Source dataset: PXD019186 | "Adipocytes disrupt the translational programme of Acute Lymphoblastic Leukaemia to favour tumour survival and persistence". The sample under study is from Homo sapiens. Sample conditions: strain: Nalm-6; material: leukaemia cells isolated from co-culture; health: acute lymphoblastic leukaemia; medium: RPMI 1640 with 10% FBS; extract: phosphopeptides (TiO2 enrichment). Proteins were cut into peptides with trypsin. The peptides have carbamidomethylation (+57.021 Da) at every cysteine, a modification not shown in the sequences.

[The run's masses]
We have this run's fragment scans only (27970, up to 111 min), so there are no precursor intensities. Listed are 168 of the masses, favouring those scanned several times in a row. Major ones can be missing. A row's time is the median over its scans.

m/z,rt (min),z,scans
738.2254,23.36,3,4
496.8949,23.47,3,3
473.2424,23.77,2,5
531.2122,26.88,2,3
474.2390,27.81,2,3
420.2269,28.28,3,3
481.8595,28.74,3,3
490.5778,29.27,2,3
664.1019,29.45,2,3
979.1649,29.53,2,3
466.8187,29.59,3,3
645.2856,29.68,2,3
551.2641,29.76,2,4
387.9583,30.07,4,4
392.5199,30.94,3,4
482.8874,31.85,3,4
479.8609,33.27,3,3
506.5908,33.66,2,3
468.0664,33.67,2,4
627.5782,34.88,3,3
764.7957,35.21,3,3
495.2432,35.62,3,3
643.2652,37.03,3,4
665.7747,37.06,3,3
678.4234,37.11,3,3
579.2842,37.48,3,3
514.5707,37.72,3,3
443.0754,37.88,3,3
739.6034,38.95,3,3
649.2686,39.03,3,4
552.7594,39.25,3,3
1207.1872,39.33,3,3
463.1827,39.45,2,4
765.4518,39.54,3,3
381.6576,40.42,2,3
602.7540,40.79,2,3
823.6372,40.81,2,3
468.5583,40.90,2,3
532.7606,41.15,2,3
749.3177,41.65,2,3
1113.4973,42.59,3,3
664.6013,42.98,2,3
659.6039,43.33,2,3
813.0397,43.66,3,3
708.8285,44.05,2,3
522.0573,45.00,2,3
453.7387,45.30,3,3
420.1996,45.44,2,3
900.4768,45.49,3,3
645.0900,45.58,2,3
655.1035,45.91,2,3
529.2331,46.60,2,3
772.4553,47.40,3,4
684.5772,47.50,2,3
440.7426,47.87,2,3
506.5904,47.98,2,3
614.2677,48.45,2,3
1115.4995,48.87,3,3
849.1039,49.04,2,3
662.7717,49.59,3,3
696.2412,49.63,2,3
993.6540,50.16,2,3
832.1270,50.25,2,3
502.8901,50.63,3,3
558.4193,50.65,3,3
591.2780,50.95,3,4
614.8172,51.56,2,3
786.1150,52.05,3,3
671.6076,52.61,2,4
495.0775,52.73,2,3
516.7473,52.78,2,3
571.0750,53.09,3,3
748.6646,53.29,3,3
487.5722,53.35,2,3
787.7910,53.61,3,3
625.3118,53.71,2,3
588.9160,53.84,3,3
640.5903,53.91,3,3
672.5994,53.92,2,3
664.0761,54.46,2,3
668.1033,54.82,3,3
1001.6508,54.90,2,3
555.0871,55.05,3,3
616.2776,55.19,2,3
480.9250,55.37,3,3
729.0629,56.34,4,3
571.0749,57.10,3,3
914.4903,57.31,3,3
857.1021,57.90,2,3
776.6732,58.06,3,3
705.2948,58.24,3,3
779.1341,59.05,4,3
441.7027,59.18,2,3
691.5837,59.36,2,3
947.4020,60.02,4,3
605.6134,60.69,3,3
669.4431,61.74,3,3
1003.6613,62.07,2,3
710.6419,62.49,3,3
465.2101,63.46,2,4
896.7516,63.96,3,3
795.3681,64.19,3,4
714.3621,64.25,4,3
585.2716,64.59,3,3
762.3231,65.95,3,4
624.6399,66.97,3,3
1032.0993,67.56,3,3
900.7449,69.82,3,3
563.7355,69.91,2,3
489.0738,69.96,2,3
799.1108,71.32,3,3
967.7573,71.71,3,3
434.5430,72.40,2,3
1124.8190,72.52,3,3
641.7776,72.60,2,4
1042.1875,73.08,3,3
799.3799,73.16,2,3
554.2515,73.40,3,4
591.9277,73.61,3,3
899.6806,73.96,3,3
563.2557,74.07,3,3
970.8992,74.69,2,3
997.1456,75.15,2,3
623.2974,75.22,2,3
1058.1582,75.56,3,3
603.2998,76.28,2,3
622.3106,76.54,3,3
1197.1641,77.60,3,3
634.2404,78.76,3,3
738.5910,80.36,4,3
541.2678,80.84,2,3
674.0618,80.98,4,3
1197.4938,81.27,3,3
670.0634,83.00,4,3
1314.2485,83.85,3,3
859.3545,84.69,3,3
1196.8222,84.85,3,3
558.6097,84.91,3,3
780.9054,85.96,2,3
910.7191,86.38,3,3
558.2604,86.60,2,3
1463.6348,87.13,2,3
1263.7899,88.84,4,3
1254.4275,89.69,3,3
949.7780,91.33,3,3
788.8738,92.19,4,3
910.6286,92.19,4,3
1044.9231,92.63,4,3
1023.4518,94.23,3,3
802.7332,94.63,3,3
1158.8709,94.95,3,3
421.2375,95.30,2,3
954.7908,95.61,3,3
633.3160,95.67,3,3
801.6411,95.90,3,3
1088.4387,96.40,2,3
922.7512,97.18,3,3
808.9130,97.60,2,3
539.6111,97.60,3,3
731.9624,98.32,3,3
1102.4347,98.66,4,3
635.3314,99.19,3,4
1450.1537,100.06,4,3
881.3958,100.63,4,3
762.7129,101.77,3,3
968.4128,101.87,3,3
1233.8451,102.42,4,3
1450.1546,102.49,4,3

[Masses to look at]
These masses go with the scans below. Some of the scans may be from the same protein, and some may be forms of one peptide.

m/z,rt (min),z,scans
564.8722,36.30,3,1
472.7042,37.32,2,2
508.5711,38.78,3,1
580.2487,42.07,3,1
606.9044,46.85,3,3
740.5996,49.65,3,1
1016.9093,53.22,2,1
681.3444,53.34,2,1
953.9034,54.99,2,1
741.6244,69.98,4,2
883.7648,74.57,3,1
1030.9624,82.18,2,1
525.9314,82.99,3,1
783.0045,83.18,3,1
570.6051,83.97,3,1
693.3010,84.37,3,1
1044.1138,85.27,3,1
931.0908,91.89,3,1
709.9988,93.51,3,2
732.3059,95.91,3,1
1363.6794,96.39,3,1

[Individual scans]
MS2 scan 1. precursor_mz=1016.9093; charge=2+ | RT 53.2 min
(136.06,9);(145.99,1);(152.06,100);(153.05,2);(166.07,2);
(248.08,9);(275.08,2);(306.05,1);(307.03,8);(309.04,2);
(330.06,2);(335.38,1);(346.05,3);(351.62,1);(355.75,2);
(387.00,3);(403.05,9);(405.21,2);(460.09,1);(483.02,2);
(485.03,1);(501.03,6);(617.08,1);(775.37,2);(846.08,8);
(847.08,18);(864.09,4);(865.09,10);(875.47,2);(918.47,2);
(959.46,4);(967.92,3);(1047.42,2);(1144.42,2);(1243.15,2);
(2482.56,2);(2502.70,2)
Fragment assignments: {"405.21": "y3 +TER", "775.37": "y6 +PCI", "959.46": "y8 +PS", "275.08": "b2 +NC", "967.92": "p-H3PO4²⁺"}
Call: NCSASTSQAS[+79.9663]PSPCITER [possible, 45%]; NCSASTS[+79.9663]QASPSPCITER [unlikely, 5%]; another sequence or form [possible, 50%]
The fragments leave the site open.

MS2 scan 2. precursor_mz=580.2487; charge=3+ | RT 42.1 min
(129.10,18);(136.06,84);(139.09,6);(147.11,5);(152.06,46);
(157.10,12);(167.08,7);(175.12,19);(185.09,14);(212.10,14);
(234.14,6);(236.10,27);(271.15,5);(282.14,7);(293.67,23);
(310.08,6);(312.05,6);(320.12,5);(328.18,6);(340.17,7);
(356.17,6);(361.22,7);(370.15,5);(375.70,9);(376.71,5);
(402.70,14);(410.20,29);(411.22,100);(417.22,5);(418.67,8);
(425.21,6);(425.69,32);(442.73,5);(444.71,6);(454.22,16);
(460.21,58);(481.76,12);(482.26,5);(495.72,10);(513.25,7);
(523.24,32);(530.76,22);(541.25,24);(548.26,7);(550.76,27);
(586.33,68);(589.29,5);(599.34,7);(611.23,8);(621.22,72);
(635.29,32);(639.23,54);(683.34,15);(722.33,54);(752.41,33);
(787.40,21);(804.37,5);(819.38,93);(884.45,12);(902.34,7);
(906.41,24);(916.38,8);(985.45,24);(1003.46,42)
Fragment assignments: {"175.12": "y1 +R", "417.22": "y3 +NQ", "548.26": "y4 +M", "635.29": "y5 +S", "722.33": "y6 +S", "819.38": "y7 +P", "410.20": "y7²⁺", "906.41": "y8 +S", "1003.46": "y9 +P", "550.76": "y10²⁺ +P", "271.15": "b2 +RN", "639.23": "b5 +S[+79.9663]NS", "320.12": "b5²⁺", "444.71": "y8-H2O²⁺", "985.45": "y9-H2O", "340.17": "b3-H3PO4", "454.22": "b4-H3PO4", "541.25": "b5-H3PO4", "621.22": "b5-H2O", "902.34": "b8-H2O", "611.23": "a5", "157.10": "int. SP-CO", "167.08": "int. SP-H2O", "185.09": "int. SP", "282.14": "int. SPP"}
Call: RNS[+79.9663]NSPPSPSSMNQR [confident, 98%]

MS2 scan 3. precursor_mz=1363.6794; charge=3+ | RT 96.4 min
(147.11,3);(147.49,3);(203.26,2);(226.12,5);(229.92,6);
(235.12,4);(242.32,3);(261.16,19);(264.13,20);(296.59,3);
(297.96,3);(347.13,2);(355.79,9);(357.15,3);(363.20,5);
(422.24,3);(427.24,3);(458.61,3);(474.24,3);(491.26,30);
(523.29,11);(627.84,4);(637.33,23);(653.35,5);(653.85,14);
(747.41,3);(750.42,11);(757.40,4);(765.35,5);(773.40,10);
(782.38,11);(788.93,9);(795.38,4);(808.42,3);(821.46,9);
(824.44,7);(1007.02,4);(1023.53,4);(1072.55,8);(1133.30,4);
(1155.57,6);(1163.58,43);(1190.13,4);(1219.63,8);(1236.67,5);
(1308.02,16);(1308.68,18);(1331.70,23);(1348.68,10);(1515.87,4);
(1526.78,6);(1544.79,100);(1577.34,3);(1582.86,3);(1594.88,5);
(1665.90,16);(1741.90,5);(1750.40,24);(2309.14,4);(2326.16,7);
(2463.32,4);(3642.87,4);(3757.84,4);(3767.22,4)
Fragment assignments: {"147.11": "y1 +K", "261.16": "y2 +N", "523.29": "y4 +YV", "637.33": "y5 +N", "750.42": "y6 +I", "821.46": "y7 +A", "1072.55": "y9 +NH", "1219.63": "y10 +F", "1348.68": "y11 +E", "1544.79": "y13 +PV", "2326.16": "y20", "1163.58": "y20²⁺", "1308.02": "y36³⁺", "1526.78": "y13-H2O", "2309.14": "y20-NH3", "1741.90": "y32-H2O²⁺", "264.13": "b3-H3PO4", "363.20": "b4-H3PO4", "491.26": "b5-H3PO4", "1236.67": "b12-H3PO4", "747.41": "b15-H3PO4²⁺", "1594.88": "b16-H3PO4", "1665.90": "b17-H3PO4", "226.12": "int. QP", "235.12": "int. PH", "357.15": "int. QNN", "422.24": "int. PPVQ"}
Call: S[+79.9663]PPVQPHTPVTISLGTAPSLQNNQPVEFNHAINYVNK [possible, 40%]; SPPVQPHT[+79.9663]PVTISLGTAPSLQNNQPVEFNHAINYVNK [unlikely, 25%]; SPPVQPHTPVTIS[+79.9663]LGTAPSLQNNQPVEFNHAINYVNK [unlikely, 10%]; SPPVQPHTPVT[+79.9663]ISLGTAPSLQNNQPVEFNHAINYVNK [unlikely, 5%]
The fragments leave the site open.

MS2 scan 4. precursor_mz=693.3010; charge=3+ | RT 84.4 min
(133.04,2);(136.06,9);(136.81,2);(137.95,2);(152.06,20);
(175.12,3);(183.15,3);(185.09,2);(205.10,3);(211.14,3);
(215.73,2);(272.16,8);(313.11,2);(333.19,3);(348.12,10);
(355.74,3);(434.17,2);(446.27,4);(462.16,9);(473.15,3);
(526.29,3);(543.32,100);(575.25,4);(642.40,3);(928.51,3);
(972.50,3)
Fragment assignments: {"175.12": "y1 +R", "333.19": "y3 +AS", "446.27": "y4 +L", "543.32": "y5 +P", "272.16": "y5²⁺", "642.40": "y6 +V", "972.50": "y9 +DNT", "526.29": "y5-NH3", "348.12": "b3-H3PO4", "462.16": "b4-H3PO4", "575.25": "b5-H3PO4", "183.15": "int. PL-CO", "211.14": "int. PL", "434.17": "int. TTAC", "133.04": "Imm-C(cam)"}
Call: S[+79.9663]YDNLTTACDNTVPLASR [probable, 95%]

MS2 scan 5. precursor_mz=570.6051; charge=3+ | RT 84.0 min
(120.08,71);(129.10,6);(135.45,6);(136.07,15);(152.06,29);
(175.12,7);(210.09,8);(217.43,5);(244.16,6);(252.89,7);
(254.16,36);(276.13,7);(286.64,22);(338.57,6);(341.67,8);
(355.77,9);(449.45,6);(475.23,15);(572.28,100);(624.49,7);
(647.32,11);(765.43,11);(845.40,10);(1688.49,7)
Fragment assignments: {"175.12": "y1 +R", "475.23": "y4 +GNE", "572.28": "y5 +P", "286.64": "y5²⁺", "254.16": "b2 +RP", "647.32": "b5 +S[+79.9663]LL", "341.67": "y6-H2O²⁺", "765.43": "b7-H3PO4", "845.40": "b7-H2O", "276.13": "int. FQ", "120.08": "Imm-F"}
Call: RPS[+79.9663]LLSEFQPGNER [likely, 80%]; RPSLLS[+79.9663]EFQPGNER [unlikely, 10%]
The fragments leave the site open.

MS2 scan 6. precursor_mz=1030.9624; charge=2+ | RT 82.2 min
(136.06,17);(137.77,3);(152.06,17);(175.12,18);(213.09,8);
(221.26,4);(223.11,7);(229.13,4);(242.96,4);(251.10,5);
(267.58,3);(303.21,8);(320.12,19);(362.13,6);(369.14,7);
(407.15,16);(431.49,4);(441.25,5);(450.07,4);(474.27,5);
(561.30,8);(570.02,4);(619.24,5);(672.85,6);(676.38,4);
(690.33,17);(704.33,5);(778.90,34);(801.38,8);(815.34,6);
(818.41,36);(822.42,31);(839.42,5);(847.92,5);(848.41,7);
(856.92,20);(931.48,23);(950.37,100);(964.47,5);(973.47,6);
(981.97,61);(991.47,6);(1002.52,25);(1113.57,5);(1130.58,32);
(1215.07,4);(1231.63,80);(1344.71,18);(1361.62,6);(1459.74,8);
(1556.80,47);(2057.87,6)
Fragment assignments: {"175.12": "y1 +R", "303.21": "y2 +K", "561.30": "y4 +EE", "690.33": "y5 +E", "818.41": "y6 +Q", "931.48": "y7 +I", "1002.52": "y8 +A", "1130.58": "y9 +Q", "1231.63": "y10 +T", "1344.71": "y11 +I", "672.85": "y11²⁺", "1459.74": "y12 +D", "1556.80": "y13 +P", "778.90": "y13²⁺", "822.42": "y14²⁺ +S", "251.10": "b2 +SY", "801.38": "y6-NH3", "856.92": "y15-H3PO4²⁺", "320.12": "b3-H3PO4", "407.15": "b4-H3PO4", "619.24": "b6-H3PO4", "223.11": "a2", "981.97": "p-H3PO4²⁺", "213.09": "int. PD"}
Call: SYS[+79.9663]SPDITQAIQEEEKR [probable, 85%]; SYSS[+79.9663]PDITQAIQEEEKR [unlikely, 15%]
The fragments leave the site open.

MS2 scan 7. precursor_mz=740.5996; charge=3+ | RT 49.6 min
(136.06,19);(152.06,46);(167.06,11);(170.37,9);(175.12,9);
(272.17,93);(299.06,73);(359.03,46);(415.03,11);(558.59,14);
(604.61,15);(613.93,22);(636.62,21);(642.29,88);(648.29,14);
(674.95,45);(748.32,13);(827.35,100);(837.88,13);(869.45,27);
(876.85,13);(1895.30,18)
Fragment assignments: nothing assigned
Call: none found

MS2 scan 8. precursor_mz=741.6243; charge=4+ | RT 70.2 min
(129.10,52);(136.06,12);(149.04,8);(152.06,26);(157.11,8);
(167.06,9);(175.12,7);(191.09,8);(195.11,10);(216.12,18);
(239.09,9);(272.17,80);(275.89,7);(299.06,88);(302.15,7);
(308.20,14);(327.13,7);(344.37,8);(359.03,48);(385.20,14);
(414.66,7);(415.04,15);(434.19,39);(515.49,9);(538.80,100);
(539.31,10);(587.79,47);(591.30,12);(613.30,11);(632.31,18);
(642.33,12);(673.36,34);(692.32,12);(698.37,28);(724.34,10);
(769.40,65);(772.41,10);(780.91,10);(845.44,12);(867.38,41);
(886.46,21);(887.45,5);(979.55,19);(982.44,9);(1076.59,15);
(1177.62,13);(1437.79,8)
Fragment assignments: {"175.12": "y1 +R", "272.17": "y2 +P", "867.38": "y7", "434.19": "y7²⁺", "587.79": "y10²⁺ +PPL", "1076.59": "b10", "538.80": "b10²⁺", "780.91": "b15²⁺", "157.11": "y1-H2O", "769.40": "y7-H3PO4", "385.20": "y7-H3PO4²⁺", "979.55": "y9-H3PO4", "772.41": "b15-NH3²⁺", "886.46": "b17-H2O²⁺", "195.11": "int. PP", "308.20": "int. PPL", "613.30": "int. PASQQT"}
Call: VSKPSQLQAHTPASQQTPPLPPYAS[+79.9663]PR [probable, 90%]

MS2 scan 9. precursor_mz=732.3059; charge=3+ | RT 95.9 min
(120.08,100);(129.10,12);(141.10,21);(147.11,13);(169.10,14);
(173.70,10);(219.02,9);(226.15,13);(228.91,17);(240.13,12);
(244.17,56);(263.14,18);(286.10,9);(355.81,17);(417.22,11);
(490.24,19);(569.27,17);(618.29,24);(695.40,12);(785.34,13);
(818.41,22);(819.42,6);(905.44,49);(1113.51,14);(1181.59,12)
Fragment assignments: {"147.11": "y1 +K", "244.17": "y2 +P", "490.24": "y4 +DM", "618.29": "y5 +Q", "818.41": "y7 +SL", "905.44": "y8 +S", "129.10": "y1-H2O", "226.15": "y2-H2O", "169.10": "b2-H3PO4", "240.13": "b3-H3PO4", "569.27": "b6-H3PO4", "785.34": "b8-H3PO4", "120.08": "Imm-F"}
Call: S[+79.9663]VASNQSEMEFSSLQDMPK [probable, 95%]

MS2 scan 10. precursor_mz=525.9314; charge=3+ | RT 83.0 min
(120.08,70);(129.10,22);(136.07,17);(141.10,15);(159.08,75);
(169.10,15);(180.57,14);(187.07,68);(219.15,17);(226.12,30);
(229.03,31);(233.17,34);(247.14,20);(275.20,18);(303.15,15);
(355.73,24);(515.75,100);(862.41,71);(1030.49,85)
Fragment assignments: {"275.20": "y2 +KK", "862.41": "y7", "1030.49": "y9 +PA", "515.75": "y9²⁺", "187.07": "b2 +DA", "129.10": "y1-H2O", "159.08": "a2", "141.10": "int. PA-CO", "169.10": "int. PA", "219.15": "int. VF-CO", "226.12": "int. PAG", "247.14": "int. VF", "120.08": "Imm-F"}
Call: DAVFIPAGWDNDKK [probable, 90%]

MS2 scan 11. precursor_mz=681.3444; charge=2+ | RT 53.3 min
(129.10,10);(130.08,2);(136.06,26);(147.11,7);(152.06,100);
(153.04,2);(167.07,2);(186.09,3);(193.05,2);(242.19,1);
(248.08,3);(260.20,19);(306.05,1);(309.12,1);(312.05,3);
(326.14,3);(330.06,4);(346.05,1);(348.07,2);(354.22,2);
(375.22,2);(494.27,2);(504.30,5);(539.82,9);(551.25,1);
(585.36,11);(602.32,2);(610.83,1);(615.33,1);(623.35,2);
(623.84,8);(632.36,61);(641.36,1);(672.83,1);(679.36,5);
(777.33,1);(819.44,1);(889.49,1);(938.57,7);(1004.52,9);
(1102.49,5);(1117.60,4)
Fragment assignments: {"147.11": "y1 +K", "260.20": "y2 +L", "375.22": "y3 +D", "585.36": "y5 +PL", "938.57": "y8 +PQK", "186.09": "b2 +AN", "777.33": "b7", "1102.49": "b10 +PLD", "129.10": "y1-H2O", "130.08": "y1-NH3", "242.19": "y2-H2O", "504.30": "y9-H3PO4²⁺", "539.82": "y10-H3PO4²⁺", "326.14": "b4-H3PO4", "679.36": "b7-H3PO4", "889.49": "b9-H3PO4", "1004.52": "b10-H3PO4", "1117.60": "b11-H3PO4", "632.36": "p-H3PO4²⁺", "672.83": "p-NH3²⁺", "354.22": "int. PQK"}
Call: ANAS[+79.9663]PQKPLDLK [confident, 99%]

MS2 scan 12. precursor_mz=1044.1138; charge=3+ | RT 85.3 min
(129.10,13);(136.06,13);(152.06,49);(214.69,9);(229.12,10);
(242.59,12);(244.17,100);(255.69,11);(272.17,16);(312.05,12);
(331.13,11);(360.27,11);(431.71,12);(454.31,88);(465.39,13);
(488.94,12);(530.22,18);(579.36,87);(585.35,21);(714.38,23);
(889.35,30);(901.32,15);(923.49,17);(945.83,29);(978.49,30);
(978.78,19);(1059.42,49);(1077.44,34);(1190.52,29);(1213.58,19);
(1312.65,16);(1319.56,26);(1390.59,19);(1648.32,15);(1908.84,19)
Fragment assignments: {"244.17": "y2 +PK", "454.31": "y4 +PL", "585.35": "y5 +M", "714.38": "y6 +E", "889.35": "b7", "1077.44": "b9 +ST", "1190.52": "b10 +I", "1319.56": "b11 +E", "1390.59": "b12 +A", "129.10": "y1-H2O", "1213.58": "y11-H3PO4", "1312.65": "y12-H3PO4", "1059.42": "b9-H2O", "530.22": "b9-H2O²⁺", "229.12": "int. VE", "331.13": "int. SDQ"}
Call: TREEEEDSTIEASDQVS[+79.9663]DDTVEMPLPK [possible, 60%]; TREEEEDSTIEASDQVSDDT[+79.9663]VEMPLPK [unlikely, 30%]
The fragments leave the site open.

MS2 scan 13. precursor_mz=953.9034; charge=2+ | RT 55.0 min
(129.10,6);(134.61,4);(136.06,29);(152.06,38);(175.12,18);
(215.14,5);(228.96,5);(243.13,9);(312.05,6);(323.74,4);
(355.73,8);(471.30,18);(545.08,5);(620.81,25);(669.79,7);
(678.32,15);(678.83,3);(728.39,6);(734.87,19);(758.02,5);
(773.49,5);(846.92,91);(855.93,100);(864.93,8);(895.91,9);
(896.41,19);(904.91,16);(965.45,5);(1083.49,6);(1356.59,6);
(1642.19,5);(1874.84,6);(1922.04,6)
Fragment assignments: {"175.12": "y1 +R", "471.30": "y4 +PAK", "1083.49": "y9", "243.13": "b2 +EI", "728.39": "y7-H3PO4", "669.79": "y12-H3PO4²⁺", "215.14": "a2", "904.91": "p-H3PO4²⁺"}
Call: EIIDAS[+79.9663]DKEGMS[+79.9663]PAKR [probable, 90%]

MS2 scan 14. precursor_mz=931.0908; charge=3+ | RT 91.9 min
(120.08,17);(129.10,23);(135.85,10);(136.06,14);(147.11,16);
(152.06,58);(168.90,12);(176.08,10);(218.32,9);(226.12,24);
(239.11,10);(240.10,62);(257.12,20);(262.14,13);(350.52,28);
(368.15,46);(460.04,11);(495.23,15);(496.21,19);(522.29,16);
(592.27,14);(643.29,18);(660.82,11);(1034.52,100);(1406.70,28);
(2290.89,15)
Fragment assignments: {"147.11": "y1 +K", "262.14": "y2 +D", "522.29": "y4 +FI", "1034.52": "y10", "1406.70": "y13 +PQF", "257.12": "b2 +QQ", "129.10": "y1-H2O", "239.11": "b2-H2O", "240.10": "b2-NH3", "368.15": "b3-NH3", "495.23": "b4-H2O", "496.21": "b4-NH3", "643.29": "b5-NH3", "226.12": "int. PQ", "120.08": "Imm-F"}
Call: QQQQFSS[+79.9663]LDDKPQFPGASAEFIDK [possible, 55%]; QQQQFS[+79.9663]SLDDKPQFPGASAEFIDK [unlikely, 35%]
The fragments leave the site open.

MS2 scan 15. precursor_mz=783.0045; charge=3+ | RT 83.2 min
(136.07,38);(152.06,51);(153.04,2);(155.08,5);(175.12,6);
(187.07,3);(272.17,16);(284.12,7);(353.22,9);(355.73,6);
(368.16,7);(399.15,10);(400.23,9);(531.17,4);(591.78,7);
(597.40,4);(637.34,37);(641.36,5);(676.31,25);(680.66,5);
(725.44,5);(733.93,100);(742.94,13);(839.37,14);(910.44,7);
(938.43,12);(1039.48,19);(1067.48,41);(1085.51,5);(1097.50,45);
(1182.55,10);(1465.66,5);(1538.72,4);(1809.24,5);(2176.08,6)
Fragment assignments: {"175.12": "y1 +R", "400.23": "y3 +PQ", "368.16": "y6²⁺ +PAS[+79.9663]", "676.31": "b5", "839.37": "b6 +Y", "938.43": "b7 +V", "1067.48": "b8 +E", "637.34": "y6-H3PO4", "1085.51": "y10-H3PO4", "1182.55": "y11-H3PO4", "591.78": "y11-H3PO4²⁺", "910.44": "a7", "1039.48": "a8", "284.12": "int. EPG", "399.15": "int. PGED"}
Call: RDFQEYVEPGEDFPAS[+79.9663]PQR [probable, 90%]

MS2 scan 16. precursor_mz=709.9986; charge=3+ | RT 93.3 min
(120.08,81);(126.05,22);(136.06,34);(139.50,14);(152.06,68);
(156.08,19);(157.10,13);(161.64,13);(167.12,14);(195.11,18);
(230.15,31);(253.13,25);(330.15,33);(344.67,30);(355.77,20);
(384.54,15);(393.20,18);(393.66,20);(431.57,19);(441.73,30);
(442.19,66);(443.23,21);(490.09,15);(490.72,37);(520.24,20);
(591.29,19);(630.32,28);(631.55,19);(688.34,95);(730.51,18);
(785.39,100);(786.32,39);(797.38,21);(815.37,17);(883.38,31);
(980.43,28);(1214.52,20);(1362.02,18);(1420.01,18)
Fragment assignments: {"156.08": "y1 +H", "253.13": "y2 +P", "786.32": "y7", "393.66": "y7²⁺", "883.38": "y8 +P", "442.19": "y8²⁺", "980.43": "y9 +P", "490.72": "y9²⁺", "443.23": "b4", "591.29": "y6-H3PO4", "688.34": "y7-H3PO4", "344.67": "y7-H3PO4²⁺", "785.39": "y8-H3PO4", "441.73": "y9-H3PO4²⁺", "797.38": "b8-H2O", "167.12": "int. PP-CO", "195.11": "int. PP", "330.15": "int. PMT", "520.24": "int. PTSSF", "120.08": "Imm-F"}
Call: IPMTPTSSFVSPPPPTAS[+79.9663]PH [likely, 80%]; IPMTPTSSFVSPPPPT[+79.9663]ASPH [unlikely, 10%]
The fragments leave the site open.

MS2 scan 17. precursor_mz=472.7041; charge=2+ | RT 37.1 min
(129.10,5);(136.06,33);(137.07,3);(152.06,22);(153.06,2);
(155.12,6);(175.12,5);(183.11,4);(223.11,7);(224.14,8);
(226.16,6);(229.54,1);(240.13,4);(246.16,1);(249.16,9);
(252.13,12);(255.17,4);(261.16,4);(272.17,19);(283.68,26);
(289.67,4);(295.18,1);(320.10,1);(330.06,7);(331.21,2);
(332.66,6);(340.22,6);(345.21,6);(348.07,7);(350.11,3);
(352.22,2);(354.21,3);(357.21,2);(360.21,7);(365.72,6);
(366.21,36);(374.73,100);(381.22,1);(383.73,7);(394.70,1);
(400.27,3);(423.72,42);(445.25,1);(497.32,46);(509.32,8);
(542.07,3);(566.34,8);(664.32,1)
Fragment assignments: {"175.12": "y1 +R", "272.17": "y2 +P", "400.27": "y3 +K", "497.32": "y4 +P", "249.16": "y4²⁺", "664.32": "y5 +S[+79.9663]", "332.66": "y5²⁺", "566.34": "y5-H3PO4", "283.68": "y5-H3PO4²⁺", "340.22": "y6-H3PO4²⁺", "183.11": "b2-H3PO4", "350.11": "b3-H3PO4", "423.72": "p-H3PO4²⁺"}
Call: S[+79.9663]LS[+79.9663]PKPR [confident, 99%]

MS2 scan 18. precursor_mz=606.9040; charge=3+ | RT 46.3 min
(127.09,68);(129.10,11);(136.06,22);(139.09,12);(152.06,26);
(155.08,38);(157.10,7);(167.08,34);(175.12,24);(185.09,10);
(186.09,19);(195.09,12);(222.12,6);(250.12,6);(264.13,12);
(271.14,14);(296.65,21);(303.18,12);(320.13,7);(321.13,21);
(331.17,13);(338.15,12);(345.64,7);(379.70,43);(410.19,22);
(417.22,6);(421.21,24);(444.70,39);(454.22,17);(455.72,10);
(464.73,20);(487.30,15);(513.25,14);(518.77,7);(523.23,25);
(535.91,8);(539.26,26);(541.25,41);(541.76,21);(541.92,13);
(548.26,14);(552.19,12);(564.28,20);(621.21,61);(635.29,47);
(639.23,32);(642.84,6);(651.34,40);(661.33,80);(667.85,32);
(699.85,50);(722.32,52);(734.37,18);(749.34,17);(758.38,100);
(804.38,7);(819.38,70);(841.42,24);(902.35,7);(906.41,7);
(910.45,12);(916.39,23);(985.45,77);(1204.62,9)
Compared with scan 2, this peptide measures about 79.97 Da heavier. Recurring here: scan 2's b5, y1, y3, y4, y5, y6, y7 and y7²⁺.
Fragment assignments: {"175.12": "y1 +R", "303.18": "y2 +Q", "417.22": "y3 +N", "548.26": "y4 +M", "635.29": "y5 +S", "722.32": "y6 +S", "819.38": "y7 +P", "410.19": "y7²⁺", "552.19": "b4", "639.23": "b5 +S", "444.70": "y8-H3PO4²⁺", "985.45": "y9-H3PO4", "541.76": "y10-H3PO4²⁺", "454.22": "b4-H3PO4", "541.25": "b5-H3PO4", "621.21": "b5-H2O", "902.35": "b8-H3PO4"}
Call: RNS[+79.9663]NSPPS[+79.9663]PSSMNQR [confident, 98%]

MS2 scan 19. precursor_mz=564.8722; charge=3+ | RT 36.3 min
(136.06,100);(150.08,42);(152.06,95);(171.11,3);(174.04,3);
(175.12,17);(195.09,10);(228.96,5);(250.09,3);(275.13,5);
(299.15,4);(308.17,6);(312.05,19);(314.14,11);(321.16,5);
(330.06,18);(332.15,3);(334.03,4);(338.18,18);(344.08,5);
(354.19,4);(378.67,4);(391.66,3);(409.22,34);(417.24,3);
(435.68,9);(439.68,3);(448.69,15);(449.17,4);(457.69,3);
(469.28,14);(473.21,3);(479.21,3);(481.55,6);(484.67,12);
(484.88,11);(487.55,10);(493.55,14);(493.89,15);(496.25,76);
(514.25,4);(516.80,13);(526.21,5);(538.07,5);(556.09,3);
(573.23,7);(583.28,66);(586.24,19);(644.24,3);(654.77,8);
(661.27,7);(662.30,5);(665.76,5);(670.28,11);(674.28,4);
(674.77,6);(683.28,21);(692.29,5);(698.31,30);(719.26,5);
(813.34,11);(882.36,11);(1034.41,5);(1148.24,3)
Fragment assignments: {"175.12": "y1 +R", "338.18": "y2 +Y", "409.22": "y3 +A", "496.25": "y4 +S", "583.28": "y5 +S", "698.31": "y6 +D", "813.34": "y7 +D", "171.11": "b2 +IG", "308.17": "b3 +H", "321.16": "y2-NH3", "882.36": "y8-H3PO4", "644.24": "y11-H3PO4²⁺", "514.25": "b5-H3PO4", "391.66": "b7-H3PO4²⁺", "449.17": "b8-H3PO4²⁺", "332.15": "int. GHH"}
Call: IGHHS[+79.9663]TS[+79.9663]DDSSAYR [likely, 65%]; IGHHS[+79.9663]T[+79.9663]SDDSSAYR [unlikely, 15%]; IGHHST[+79.9663]S[+79.9663]DDSSAYR [unlikely, 15%]
The fragments leave the site open.

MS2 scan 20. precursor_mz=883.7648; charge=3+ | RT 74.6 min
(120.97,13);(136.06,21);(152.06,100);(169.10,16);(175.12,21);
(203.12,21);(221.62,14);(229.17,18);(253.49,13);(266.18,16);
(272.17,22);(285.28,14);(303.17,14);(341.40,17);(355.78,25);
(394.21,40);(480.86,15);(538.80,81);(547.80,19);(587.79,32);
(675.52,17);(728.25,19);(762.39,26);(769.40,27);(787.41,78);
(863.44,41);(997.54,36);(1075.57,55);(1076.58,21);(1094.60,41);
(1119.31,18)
Compared with scan 8, the neutral mass is about 314.20 Da lighter. Recurring here: that scan's y1 and y2. Moved by the same mass: scan 8's b10 to 762.39 (b7 here).
Fragment assignments: {"175.12": "y1 +R", "272.17": "y2 +P", "787.41": "y7", "394.21": "y7²⁺", "997.54": "y9 +PL", "1094.60": "y10 +P", "547.80": "y10²⁺", "762.39": "b7", "863.44": "b8 +T", "769.40": "y7-H2O", "1076.58": "y10-H2O", "538.80": "y10-H2O²⁺", "169.10": "int. PA"}
Call: PSQLQAHTPASQQT[+79.9663]PPLPPYASPR [likely, 65%]; PSQLQAHTPAS[+79.9663]QQTPPLPPYASPR [unlikely, 20%]
The fragments leave the site open.

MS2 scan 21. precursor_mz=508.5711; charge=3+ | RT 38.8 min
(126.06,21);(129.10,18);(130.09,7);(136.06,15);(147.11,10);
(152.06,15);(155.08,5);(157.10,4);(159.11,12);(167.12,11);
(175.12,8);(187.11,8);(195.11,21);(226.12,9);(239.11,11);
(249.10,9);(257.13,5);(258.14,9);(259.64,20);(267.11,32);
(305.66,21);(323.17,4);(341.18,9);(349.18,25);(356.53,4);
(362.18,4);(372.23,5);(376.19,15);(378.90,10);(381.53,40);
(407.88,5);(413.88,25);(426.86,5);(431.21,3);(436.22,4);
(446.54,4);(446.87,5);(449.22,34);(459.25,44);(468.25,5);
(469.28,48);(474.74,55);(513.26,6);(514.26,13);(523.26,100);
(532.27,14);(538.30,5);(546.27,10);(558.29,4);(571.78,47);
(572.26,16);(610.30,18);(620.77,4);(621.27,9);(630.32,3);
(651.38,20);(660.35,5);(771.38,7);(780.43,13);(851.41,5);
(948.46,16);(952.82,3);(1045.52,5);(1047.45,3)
Fragment assignments: {"175.12": "y1 +R", "376.19": "y3 +SN", "513.26": "y4 +H", "257.13": "y4²⁺", "610.30": "y5 +P", "305.66": "y5²⁺", "349.18": "y6²⁺ +S", "572.26": "y10²⁺", "620.77": "y11²⁺ +P", "446.54": "y12³⁺ +P", "187.11": "b2 +VS", "851.41": "y8-H3PO4", "948.46": "y9-H3PO4", "474.74": "y9-H3PO4²⁺", "1045.52": "y10-H3PO4", "523.26": "y10-H3PO4²⁺", "159.11": "a2", "446.87": "y12³⁺+i"}
Call: VSPPPPT[+79.9663]ASPHSNR [likely, 70%]; VSPPPPTAS[+79.9663]PHSNR [unlikely, 30%]
The fragments leave the site open.

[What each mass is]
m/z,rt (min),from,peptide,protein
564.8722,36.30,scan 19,IGHHS[+79.9663]TS[+79.9663]DDSSAYR (site uncertain),BCKDHA
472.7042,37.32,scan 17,S[+79.9663]LS[+79.9663]PKPR,PRP4K
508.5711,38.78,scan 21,VSPPPPT[+79.9663]ASPHSNR (site uncertain),IRF2BP2
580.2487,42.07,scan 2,RNS[+79.9663]NSPPSPSSMNQR,IRF2BP2
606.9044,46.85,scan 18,RNS[+79.9663]NSPPS[+79.9663]PSSMNQR,IRF2BP2
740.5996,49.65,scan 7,no label,-
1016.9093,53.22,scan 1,NCSASTSQAS[+79.9663]PSPCITER (only a guess),"a variant or close relative of ARL6IP4, if the peptide is right"
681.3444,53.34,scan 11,ANAS[+79.9663]PQKPLDLK,NCOR2
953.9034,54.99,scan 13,EIIDAS[+79.9663]DKEGMS[+79.9663]PAKR,PRP4K
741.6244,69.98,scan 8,VSKPSQLQAHTPASQQTPPLPPYAS[+79.9663]PR,SIN3A
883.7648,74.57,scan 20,PSQLQAHTPASQQT[+79.9663]PPLPPYASPR (site uncertain),SIN3A
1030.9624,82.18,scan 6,SYS[+79.9663]SPDITQAIQEEEKR (site uncertain),USP8
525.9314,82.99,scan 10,DAVFIPAGWDNDKK,DYNC1LI1
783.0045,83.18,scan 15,RDFQEYVEPGEDFPAS[+79.9663]PQR,DYNC1LI1
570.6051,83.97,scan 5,RPS[+79.9663]LLSEFQPGNER (site uncertain),NCOR2
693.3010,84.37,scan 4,S[+79.9663]YDNLTTACDNTVPLASR,MTMR3
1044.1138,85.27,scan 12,TREEEEDSTIEASDQVS[+79.9663]DDTVEMPLPK (site uncertain),TPR
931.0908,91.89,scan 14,QQQQFSS[+79.9663]LDDKPQFPGASAEFIDK (site uncertain),BCKDHA
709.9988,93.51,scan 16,IPMTPTSSFVSPPPPTAS[+79.9663]PH (site uncertain),IRF2BP2
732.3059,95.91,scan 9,S[+79.9663]VASNQSEMEFSSLQDMPK,CCAR2
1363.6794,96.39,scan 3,S[+79.9663]PPVQPHTPVTISLGTAPSLQNNQPVEFNHAINYVNK (site uncertain),SIN3A

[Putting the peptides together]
- Scans 2, 16, 18 and 21: 3 peptides of Interferon regulatory factor 2-binding protein 2 (IRF2BP2, Q7Z5L9). These scans cover residues 389-411 and 453-467 of its 587 residues.
- Scans 3, 8 and 20: 3 peptides of Paired amphipathic helix protein Sin3a (SIN3A, Q96ST3). These scans cover residues 250-313 of its 1273 residues.
- Scans 5 and 11: 2 peptides of Nuclear receptor corepressor 2 (NCOR2, Q9Y618). These scans cover residues 65-78 and 953-964 of its 2514 residues.
- Scans 10 and 15: 2 peptides of Cytoplasmic dynein 1 light intermediate chain 1 (DYNC1LI1, Q9Y6G9). These scans cover residues 192-210 and 319-332 of its 523 residues.
- Scans 13 and 17: 2 peptides of Serine/threonine-protein kinase PRP4 homolog (PRP4K, Q13523). These scans cover residues 82-97 and 354-360 of its 1007 residues.
- Scans 14 and 19: 2 peptides of 2-oxoisovalerate dehydrogenase subunit alpha, mitochondrial (BCKDHA, P12694). These scans cover residues 41-64 and 333-346 of its 445 residues.